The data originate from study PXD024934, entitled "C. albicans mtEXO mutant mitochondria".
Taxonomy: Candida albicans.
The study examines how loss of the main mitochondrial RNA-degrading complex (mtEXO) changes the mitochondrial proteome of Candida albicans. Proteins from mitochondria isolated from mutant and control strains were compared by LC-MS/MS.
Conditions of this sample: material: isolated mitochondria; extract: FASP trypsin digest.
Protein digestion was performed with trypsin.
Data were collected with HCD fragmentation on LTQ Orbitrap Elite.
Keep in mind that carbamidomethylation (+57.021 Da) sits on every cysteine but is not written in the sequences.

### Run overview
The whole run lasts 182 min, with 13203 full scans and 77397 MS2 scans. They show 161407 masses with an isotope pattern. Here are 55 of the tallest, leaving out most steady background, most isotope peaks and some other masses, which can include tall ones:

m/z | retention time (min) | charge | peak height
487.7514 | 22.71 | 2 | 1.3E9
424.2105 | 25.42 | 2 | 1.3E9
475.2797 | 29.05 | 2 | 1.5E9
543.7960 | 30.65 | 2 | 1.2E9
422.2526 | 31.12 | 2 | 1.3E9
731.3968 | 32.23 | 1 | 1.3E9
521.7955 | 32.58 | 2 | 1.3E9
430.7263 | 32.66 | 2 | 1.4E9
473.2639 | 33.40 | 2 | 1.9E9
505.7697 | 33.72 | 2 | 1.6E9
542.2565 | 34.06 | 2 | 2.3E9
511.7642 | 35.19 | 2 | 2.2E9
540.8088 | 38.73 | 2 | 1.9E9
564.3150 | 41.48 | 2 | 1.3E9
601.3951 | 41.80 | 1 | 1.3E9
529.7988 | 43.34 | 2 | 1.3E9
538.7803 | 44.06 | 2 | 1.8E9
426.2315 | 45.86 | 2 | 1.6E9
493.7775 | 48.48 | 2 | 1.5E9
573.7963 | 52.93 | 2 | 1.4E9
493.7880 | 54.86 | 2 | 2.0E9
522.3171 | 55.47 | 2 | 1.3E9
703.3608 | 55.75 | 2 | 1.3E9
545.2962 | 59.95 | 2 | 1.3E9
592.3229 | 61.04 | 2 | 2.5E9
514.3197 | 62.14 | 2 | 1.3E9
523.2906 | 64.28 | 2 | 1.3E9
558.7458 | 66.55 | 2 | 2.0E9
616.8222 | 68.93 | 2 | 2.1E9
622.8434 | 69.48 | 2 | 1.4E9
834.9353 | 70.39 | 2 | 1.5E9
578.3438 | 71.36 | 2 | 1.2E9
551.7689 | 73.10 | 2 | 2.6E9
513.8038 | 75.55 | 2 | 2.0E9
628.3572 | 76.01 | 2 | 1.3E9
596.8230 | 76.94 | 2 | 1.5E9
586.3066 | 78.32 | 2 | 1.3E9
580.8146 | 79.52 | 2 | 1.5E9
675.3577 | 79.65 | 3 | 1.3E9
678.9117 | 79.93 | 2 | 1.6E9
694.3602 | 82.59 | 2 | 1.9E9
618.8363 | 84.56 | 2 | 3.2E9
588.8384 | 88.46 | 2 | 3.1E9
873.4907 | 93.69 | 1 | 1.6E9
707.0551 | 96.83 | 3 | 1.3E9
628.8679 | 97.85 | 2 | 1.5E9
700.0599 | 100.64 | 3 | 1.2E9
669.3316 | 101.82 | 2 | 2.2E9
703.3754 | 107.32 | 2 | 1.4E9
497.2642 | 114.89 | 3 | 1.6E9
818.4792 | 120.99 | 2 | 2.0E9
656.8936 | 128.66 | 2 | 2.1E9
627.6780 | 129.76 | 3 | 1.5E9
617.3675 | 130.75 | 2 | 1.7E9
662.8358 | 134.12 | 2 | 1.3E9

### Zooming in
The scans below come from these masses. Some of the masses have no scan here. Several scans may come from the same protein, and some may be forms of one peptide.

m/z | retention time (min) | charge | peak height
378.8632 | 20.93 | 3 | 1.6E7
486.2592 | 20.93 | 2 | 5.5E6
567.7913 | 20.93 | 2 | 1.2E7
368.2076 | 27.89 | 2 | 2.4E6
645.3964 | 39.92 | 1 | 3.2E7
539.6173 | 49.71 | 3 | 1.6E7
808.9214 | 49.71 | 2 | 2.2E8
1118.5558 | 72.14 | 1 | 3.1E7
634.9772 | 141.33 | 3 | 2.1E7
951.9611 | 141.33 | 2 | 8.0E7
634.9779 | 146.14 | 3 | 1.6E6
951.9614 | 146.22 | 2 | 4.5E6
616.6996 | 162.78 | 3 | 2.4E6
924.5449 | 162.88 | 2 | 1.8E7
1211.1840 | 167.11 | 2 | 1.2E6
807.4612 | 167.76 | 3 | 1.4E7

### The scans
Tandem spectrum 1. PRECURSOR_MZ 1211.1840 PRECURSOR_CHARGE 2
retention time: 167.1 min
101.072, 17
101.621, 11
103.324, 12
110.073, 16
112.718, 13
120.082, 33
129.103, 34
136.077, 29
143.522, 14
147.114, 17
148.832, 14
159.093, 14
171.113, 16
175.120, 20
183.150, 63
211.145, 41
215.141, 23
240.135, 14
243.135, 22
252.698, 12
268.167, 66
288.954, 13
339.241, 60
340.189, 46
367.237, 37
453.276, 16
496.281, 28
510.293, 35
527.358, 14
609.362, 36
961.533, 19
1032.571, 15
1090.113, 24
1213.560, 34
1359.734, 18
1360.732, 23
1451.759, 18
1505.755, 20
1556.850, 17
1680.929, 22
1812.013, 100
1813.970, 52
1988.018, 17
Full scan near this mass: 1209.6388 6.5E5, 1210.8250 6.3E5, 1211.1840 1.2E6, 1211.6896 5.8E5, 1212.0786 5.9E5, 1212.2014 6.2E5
Ions assigned: a2 (215.141), b2 (243.135), int. PLG (268.167), b3 (340.189), int. PLGV (367.237), b4 (453.276), b5 (510.293), b6 (609.362), y8 (961.533), y9 (1032.571), y12 (1359.734), y12+i (1360.732), y16 (1812.013)
Top hit: ELPLGVPLEIEVVAIEKDDTKL selected as M+1 (high, 90%)
From: Isoleucine biosynthesis protein (MMD1, A0A1D8PDX5)

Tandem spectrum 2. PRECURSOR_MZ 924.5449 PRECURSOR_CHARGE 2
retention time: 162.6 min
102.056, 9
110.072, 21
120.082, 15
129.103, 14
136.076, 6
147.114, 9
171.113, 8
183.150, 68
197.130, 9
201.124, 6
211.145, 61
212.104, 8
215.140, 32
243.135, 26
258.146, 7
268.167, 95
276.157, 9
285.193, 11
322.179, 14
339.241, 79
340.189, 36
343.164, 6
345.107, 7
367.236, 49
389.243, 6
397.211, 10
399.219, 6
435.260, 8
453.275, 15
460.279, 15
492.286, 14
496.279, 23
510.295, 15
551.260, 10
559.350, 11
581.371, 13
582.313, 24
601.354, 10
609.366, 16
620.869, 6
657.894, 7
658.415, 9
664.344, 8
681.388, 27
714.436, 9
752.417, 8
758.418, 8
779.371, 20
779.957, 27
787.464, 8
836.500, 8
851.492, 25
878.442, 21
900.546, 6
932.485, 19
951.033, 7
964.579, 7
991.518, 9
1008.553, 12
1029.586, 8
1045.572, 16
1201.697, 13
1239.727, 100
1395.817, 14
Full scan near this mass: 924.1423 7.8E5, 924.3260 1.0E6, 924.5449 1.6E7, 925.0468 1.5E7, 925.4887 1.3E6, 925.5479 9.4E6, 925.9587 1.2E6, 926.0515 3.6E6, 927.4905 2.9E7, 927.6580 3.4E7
Ions assigned: a1 (102.056), y1-H2O (129.103), y1 (147.114), a2 (215.140), b2 (243.135), y2-H2O (258.146), int. PLG (268.167), y2 (276.157), b3-H2O (322.179), b3 (340.189), int. PLGV (367.236), y3 (389.243), b4-H2O (435.260), b4 (453.275), y4 (460.279), b5-H2O (492.286), b5 (510.295), y5 (559.350), a6 (581.371), int. PLEIE (582.313), b6 (609.366), y6 (658.415), int. PLEIEV (681.388), y7 (787.464), y8 (900.546), y9 (1029.586), y11 (1239.727), y13 (1395.817)
Top hit: ELPLGVPLEIEVVAIEK (very high, 99%)
From: Isoleucine biosynthesis protein (MMD1, A0A1D8PDX5)

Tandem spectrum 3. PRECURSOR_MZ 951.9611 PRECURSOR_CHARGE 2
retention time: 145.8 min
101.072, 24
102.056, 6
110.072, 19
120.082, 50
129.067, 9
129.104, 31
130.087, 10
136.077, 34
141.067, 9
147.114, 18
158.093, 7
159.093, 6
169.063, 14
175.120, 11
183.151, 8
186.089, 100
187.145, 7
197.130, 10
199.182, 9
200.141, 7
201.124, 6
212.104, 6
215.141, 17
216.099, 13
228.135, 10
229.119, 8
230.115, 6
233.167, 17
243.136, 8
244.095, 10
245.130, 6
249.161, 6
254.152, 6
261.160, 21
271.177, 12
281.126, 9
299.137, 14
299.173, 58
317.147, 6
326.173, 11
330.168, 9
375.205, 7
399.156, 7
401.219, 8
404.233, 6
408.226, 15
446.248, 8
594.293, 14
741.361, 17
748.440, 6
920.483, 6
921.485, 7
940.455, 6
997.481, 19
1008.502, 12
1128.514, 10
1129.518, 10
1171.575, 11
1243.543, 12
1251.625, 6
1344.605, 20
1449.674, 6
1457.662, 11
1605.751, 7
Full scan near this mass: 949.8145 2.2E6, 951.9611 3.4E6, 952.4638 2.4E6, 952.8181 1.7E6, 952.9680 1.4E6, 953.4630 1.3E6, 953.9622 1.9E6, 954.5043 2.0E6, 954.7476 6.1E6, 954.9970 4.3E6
Ions assigned: imm. Q (101.072), imm. E (102.056), imm. F (120.082), int. GA (129.067), y1-H2O (129.104), y1-NH3 (130.087), y1 (147.114), a2 (158.093), b2-NH3 (169.063), b2 (186.089), int. LT-CO (187.145), int. LT-H2O (197.130), int. NI-CO (200.141), int. LT (215.141), int. NI (228.135), y2 (261.160), a3 (271.177), b3 (299.173), int. LTD (330.168), int. NIF (375.205), y3 (408.226), b4 (446.248), y5 (594.293), y6 (741.361), y8 (940.455), y9 (997.481), y10 (1128.514), y10+i (1129.518), y11 (1243.543), y12 (1344.605), y13 (1457.662)
Top hit: ANIFLTDMGAQFGEFNK (very high, 99%)
From: Isoleucine biosynthesis protein (MMD1, A0A1D8PDX5)

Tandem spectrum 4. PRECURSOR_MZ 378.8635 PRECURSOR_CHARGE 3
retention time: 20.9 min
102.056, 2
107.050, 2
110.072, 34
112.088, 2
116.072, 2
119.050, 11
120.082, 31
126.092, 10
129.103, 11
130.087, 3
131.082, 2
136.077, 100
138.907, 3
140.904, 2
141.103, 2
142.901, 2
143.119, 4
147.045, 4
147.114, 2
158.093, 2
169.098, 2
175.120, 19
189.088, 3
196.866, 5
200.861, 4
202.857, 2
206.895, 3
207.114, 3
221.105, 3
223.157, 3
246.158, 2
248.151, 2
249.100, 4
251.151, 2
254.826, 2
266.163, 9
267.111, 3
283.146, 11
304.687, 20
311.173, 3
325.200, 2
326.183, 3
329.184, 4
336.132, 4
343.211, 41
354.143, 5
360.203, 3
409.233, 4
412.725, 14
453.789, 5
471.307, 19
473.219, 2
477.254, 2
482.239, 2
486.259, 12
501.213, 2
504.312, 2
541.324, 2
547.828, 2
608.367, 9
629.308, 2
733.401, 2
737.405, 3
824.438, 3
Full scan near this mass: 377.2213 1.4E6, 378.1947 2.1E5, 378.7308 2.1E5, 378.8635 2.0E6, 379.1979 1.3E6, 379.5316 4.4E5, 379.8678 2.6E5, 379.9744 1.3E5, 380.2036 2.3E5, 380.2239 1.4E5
Ions assigned: imm. E (102.056), imm. H (110.072), imm. R-NH3 (112.088), imm. F (120.082), imm. Y (136.077), int. PA-CO (141.103), y1-NH3 (158.093), int. PA (169.098), y1 (175.120), y2 (246.158), int. EH-H2O (249.100), int. HK (266.163), int. EH (267.111), a2 (283.146), y5^2 (304.687), y3-H2O (325.200), y3-NH3 (326.183), int. SEH-H2O (336.132), y3 (343.211), int. SEH (354.143), y6-H2O^2 (360.203), y7^2 (412.725), y4 (471.307), y8-H2O^2 (477.254), int. SEHK (482.239), y8^2 (486.259), int. FSEH (501.213), y5 (608.367), y6 (737.405), y7 (824.438)
Top hit: YFSEHKPAR (very high, 99%)
From: Isoleucine biosynthesis protein (MMD1, A0A1D8PDX5)

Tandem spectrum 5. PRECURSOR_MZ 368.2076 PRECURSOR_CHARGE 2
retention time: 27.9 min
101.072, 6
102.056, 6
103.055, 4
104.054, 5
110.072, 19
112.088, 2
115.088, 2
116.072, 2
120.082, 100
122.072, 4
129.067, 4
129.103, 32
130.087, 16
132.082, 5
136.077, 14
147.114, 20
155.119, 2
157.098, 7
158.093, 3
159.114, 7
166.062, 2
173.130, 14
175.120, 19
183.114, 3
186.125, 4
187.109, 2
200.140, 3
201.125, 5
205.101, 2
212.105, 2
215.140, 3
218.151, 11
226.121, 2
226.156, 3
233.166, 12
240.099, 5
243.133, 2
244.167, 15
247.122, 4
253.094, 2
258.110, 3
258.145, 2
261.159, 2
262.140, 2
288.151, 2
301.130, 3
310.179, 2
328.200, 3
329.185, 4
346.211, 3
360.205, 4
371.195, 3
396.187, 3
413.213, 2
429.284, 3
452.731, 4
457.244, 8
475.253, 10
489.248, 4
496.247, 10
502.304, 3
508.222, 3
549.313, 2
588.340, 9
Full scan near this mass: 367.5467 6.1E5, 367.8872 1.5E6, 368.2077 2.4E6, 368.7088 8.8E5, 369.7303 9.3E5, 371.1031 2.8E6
Ions assigned: imm. M (104.054), y1-H2O (129.103), y1-NH3 (130.087), y1 (147.114), a2 (159.114), b2 (187.109), y2-H2O (200.140), y2-NH3 (201.125), y2 (218.151), y3-NH3 (288.151), y5 (549.313)
Top hit: SVIMSAK (moderate, 80%) or other (very low, 20%)
From: Isoleucine biosynthesis protein (MMD1, A0A1D8PDX5), if the peptide is right

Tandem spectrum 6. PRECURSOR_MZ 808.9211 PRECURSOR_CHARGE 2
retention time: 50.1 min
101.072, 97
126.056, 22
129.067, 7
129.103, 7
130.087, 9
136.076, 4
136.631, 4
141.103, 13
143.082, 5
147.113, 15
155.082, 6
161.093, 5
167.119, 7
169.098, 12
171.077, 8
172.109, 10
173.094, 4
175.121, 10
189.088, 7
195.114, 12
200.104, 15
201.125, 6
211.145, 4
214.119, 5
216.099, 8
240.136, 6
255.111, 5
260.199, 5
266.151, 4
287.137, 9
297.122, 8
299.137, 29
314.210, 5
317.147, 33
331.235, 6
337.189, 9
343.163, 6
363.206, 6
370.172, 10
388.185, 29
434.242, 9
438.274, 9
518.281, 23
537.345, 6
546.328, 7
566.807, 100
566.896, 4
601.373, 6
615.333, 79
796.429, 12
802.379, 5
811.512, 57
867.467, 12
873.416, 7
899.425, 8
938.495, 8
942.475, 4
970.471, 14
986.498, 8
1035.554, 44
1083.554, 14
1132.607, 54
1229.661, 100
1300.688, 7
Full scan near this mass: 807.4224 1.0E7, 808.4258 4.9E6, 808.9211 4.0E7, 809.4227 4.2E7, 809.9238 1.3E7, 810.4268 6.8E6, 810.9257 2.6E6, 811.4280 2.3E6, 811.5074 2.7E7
Ions assigned: imm. Q (101.072), y1-H2O (129.103), y1-NH3 (130.087), imm. Y (136.076), int. AP-CO (141.103), int. AA (143.082), y1 (147.113), a2 (161.093), int. PP-CO (167.119), int. AP (169.098), b2-H2O (171.077), int. QA-CO (172.109), b2 (189.088), int. PP (195.114), int. QA (200.104), int. SQ (216.099), int. PAA (240.136), y2 (260.199), int. APP (266.151), int. SQA (287.137), b3-H2O (299.137), y3-NH3 (314.210), b3 (317.147), y3 (331.235), int. PPAA (337.189), int. APPP (363.206), b4-H2O (370.172), b4 (388.185), int. PPPAA (434.242), y10^2 (518.281), y5 (546.328), y11^2 (566.807), y12^2 (615.333), y7 (796.429), y8 (867.467), y9 (938.495), y10 (1035.554), y11 (1132.607), y12 (1229.661), y13 (1300.688)
Top hit: TSQAPPPAASYSQAIK (very high, 99%)
From: Isoleucine biosynthesis protein (MMD1, A0A1D8PDX5)

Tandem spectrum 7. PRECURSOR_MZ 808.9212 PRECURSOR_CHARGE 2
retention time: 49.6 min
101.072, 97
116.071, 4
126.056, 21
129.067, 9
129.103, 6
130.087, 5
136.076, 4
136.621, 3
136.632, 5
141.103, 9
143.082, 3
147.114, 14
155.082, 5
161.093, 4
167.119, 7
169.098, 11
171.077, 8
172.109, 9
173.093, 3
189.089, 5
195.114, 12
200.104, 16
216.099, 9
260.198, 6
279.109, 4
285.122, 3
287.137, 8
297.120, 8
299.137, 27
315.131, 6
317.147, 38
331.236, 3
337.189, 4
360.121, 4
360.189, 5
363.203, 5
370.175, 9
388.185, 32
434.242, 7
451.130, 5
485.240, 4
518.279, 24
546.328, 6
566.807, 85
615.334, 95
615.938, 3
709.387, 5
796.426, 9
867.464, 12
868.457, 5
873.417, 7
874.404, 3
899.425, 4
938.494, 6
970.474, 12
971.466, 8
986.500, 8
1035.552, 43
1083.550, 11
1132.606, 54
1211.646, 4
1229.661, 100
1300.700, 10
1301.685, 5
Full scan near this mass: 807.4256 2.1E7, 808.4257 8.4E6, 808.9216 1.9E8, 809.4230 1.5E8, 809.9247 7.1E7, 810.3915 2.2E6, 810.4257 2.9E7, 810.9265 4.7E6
Same precursor as scan 6. Shared peaks include scan 6's y9, y10, y10^2, y11, y11^2, y12, y12^2 and y13.
Ions assigned: imm. Q (101.072), y1-H2O (129.103), y1-NH3 (130.087), imm. Y (136.076), int. AP-CO (141.103), int. AA (143.082), y1 (147.114), a2 (161.093), int. PP-CO (167.119), int. AP (169.098), b2-H2O (171.077), int. QA-CO (172.109), b2 (189.089), int. PP (195.114), int. QA (200.104), int. SQ (216.099), y2 (260.198), int. SQA (287.137), b3-H2O (299.137), b3 (317.147), y3 (331.236), int. PPAA (337.189), a4 (360.189), int. APPP (363.203), b4-H2O (370.175), b4 (388.185), int. PPPAA (434.242), b5 (485.240), y10^2 (518.279), y5 (546.328), y11^2 (566.807), y12^2 (615.334), y6 (709.387), y7 (796.426), y8 (867.464), y9 (938.494), y10 (1035.552), y11 (1132.606), y12-H2O (1211.646), y12 (1229.661), y13 (1300.700)
Top hit: TSQAPPPAASYSQAIK (very high, 99%)
From: Isoleucine biosynthesis protein (MMD1, A0A1D8PDX5)

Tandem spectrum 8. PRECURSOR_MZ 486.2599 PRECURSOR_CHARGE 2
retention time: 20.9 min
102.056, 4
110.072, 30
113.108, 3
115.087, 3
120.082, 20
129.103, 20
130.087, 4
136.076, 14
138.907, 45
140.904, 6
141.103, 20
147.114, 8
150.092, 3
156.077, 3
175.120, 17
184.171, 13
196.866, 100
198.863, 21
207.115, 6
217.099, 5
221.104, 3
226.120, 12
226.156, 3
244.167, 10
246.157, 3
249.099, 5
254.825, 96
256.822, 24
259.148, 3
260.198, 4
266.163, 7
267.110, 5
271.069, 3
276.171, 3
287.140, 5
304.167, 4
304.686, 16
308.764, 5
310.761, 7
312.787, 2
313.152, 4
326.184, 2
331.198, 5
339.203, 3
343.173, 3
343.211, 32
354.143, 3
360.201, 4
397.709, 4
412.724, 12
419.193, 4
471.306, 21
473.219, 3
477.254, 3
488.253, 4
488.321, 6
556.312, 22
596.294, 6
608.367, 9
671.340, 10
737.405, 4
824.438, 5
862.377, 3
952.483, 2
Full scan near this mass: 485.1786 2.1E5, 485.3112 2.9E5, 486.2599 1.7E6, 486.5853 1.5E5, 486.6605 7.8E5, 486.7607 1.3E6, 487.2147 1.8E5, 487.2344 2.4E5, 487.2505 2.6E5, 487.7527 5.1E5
Relative to scan 4, the neutral mass is about 163.06 Da lighter. The two peak together, so the shorter may have broken off the longer in the ion source. Shared peaks include that scan's y2, y3, y4, y5, y5^2, y6, y7 and y7^2.
Ions assigned: imm. E (102.056), imm. H (110.072), imm. F (120.082), y1 (175.120), a2 (207.115), b2-H2O (217.099), y2 (246.157), y5^2 (304.686), y3-NH3 (326.184), y3 (343.211), int. SEH (354.143), y6-H2O^2 (360.201), y7^2 (412.724), y4 (471.306), parent-H2O^2 (477.254), y5 (608.367), y6 (737.405), y7 (824.438)
Top hit: FSEHKPAR (very high, 99%)
From: Isoleucine biosynthesis protein (MMD1, A0A1D8PDX5)

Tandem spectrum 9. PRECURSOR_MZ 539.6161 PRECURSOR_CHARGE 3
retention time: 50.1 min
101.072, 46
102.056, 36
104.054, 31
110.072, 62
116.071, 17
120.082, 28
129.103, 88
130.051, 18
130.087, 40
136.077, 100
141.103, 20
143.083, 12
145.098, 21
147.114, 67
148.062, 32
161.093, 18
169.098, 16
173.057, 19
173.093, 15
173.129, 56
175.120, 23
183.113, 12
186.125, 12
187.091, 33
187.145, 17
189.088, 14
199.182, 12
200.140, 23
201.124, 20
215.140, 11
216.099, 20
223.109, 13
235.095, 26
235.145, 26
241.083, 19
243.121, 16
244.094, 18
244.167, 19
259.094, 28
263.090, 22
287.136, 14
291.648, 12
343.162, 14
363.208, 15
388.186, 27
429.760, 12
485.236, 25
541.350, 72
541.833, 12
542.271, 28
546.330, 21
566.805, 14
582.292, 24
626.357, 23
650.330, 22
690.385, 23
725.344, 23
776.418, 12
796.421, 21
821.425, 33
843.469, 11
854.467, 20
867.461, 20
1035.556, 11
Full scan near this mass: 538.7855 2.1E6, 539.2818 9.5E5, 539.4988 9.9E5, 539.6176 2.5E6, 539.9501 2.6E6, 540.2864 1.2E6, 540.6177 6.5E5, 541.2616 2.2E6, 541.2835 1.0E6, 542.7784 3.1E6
The same neutral mass as scan 6, in a different charge state and at about the same time. Recurring here: scan 6's b2, b4, y1, y5, y7, y8, y10 and y11^2.
Ions assigned: imm. Q (101.072), y1-H2O (129.103), y1-NH3 (130.087), imm. Y (136.077), y1 (147.114), a2 (161.093), b2 (189.088), int. SQA (287.136), int. APPP (363.208), b4 (388.186), b5 (485.236), y5 (546.330), y11^2 (566.805), b6 (582.292), y7 (796.421), b9 (821.425), y8 (867.461), y10 (1035.556)
Top hit: TSQAPPPAASYSQAIK (very high, 99%)
From: Isoleucine biosynthesis protein (MMD1, A0A1D8PDX5)

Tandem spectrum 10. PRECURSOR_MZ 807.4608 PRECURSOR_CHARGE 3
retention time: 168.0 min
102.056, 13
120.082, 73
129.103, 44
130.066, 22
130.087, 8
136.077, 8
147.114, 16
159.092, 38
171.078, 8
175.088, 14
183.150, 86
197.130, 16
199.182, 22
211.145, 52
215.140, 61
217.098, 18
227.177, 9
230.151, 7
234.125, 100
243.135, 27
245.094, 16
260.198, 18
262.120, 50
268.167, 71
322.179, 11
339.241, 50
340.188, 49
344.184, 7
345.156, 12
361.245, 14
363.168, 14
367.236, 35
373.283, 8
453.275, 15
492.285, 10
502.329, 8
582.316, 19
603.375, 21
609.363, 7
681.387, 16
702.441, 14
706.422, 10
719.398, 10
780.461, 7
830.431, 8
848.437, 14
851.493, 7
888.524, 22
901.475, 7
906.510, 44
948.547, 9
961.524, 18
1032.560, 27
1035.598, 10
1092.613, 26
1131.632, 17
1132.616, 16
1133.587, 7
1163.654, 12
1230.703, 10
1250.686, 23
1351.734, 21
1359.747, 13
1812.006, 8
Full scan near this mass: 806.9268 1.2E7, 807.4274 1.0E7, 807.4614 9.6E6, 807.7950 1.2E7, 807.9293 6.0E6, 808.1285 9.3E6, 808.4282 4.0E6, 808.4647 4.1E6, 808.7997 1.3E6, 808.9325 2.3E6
Against scan 2, this peptide measures about 572.29 Da heavier. The peaks in common include scan 2's b2, b3, b4 and b6. Moved by the same mass: that scan's y1 to 719.398 (y6 here), y2 to 848.437 (y7 here), y3 to 961.524 (y8 here), y4 to 1032.560 (y9 here), y5 to 1131.632 (y10 here).
Ions assigned: a1 (102.056), a2 (215.140), b2 (243.135), y2 (260.198), int. PLG (268.167), b3-H2O (322.179), b3 (340.188), y3 (361.245), int. PLGV (367.236), b4 (453.275), b5-H2O (492.285), int. PLEIE (582.316), b6 (609.363), int. PLEIEV (681.387), b7 (706.422), y6 (719.398), y7-H2O (830.431), y7 (848.437), y16^2 (906.510), b9 (948.547), y8 (961.524), y9 (1032.560), y10 (1131.632), y11 (1230.703), y12 (1359.747), y16 (1812.006)
Top hit: ELPLGVPLEIEVVAIEKDDTKL (very high, 99%)
From: Isoleucine biosynthesis protein (MMD1, A0A1D8PDX5)
Likely also present: NFTSAGFWVTELLK, 2+, precursor 806.93. Ions: y1 (147.114), b2 (262.120), b3 (363.168), y3 (373.283), y4 (502.329), y5 (603.375), y6 (702.441), y7 (888.524), y8 (1035.598), y9 (1092.613), y10 (1163.654), y11 (1250.686), y12 (1351.734)

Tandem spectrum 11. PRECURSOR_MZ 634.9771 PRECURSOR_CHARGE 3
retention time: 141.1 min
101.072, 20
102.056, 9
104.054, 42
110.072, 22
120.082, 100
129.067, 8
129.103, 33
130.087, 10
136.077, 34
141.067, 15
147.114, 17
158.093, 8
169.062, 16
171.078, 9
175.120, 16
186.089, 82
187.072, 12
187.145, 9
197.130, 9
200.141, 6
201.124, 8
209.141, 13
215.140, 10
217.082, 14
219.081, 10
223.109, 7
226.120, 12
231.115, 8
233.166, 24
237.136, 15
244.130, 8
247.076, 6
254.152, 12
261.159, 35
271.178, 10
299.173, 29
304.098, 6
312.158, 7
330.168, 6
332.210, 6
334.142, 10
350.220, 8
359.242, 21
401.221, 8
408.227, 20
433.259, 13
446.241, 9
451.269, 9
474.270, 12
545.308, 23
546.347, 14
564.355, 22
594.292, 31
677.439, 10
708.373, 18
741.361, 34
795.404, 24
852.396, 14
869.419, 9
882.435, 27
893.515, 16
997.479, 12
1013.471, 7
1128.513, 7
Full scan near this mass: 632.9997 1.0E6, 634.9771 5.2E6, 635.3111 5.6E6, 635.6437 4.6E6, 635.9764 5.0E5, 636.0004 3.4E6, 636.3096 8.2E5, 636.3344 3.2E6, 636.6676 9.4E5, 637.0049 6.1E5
The same neutral mass as scan 3, at another charge, but 5 min earlier. Recurring here: that scan's b4, y1, y2, y3, y5, y6, y9 and y10.
Ions assigned: imm. Q (101.072), imm. E (102.056), imm. M (104.054), imm. F (120.082), int. GA (129.067), y1-H2O (129.103), y1-NH3 (130.087), y1 (147.114), a2 (158.093), b2-NH3 (169.062), b2 (186.089), int. GE (187.072), int. LT-CO (187.145), int. LT-H2O (197.130), int. LT (215.140), int. TD (217.082), int. DM-CO (219.081), y2-NH3 (244.130), int. DM (247.076), y2 (261.159), a3 (271.178), b3 (299.173), int. DMG (304.098), int. LTD-H2O (312.158), int. LTD (330.168), int. FGE (334.142), y3 (408.227), b4 (446.241), y5 (594.292), y6 (741.361), y7-NH3 (852.396), y7 (869.419), y9 (997.479), y10 (1128.513)
Top hit: ANIFLTDMGAQFGEFNK (very high, 99%)
From: Isoleucine biosynthesis protein (MMD1, A0A1D8PDX5)

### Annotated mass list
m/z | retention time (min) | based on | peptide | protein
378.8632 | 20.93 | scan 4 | YFSEHKPAR | MMD1
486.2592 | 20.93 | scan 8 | FSEHKPAR | MMD1
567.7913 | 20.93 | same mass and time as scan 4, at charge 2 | YFSEHKPAR | MMD1
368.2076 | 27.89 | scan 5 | SVIMSAK (uncertain) | MMD1, if the peptide is right
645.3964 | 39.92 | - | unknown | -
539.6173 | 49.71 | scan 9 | TSQAPPPAASYSQAIK | MMD1
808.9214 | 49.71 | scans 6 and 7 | TSQAPPPAASYSQAIK | MMD1
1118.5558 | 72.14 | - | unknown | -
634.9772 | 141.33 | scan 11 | ANIFLTDMGAQFGEFNK | MMD1
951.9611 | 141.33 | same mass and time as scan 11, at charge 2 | ANIFLTDMGAQFGEFNK | MMD1
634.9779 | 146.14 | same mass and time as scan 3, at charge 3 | ANIFLTDMGAQFGEFNK | MMD1
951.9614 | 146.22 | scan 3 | ANIFLTDMGAQFGEFNK | MMD1
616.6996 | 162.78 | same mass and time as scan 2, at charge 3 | ELPLGVPLEIEVVAIEK | MMD1
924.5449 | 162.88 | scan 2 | ELPLGVPLEIEVVAIEK | MMD1
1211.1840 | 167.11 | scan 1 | ELPLGVPLEIEVVAIEKDDTKL selected as M+1 | MMD1
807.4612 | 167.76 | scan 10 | ELPLGVPLEIEVVAIEKDDTKL | MMD1

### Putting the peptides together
- Scans 1, 2, 3, 4, 6, 7, 8, 9, 10 and 11: 6 peptides of Isoleucine biosynthesis protein (MMD1, A0A1D8PDX5). These scans cover residues 30-45, 99-115, 120-128 and 135-156 of its 156 residues. Scan 5 may belong here too.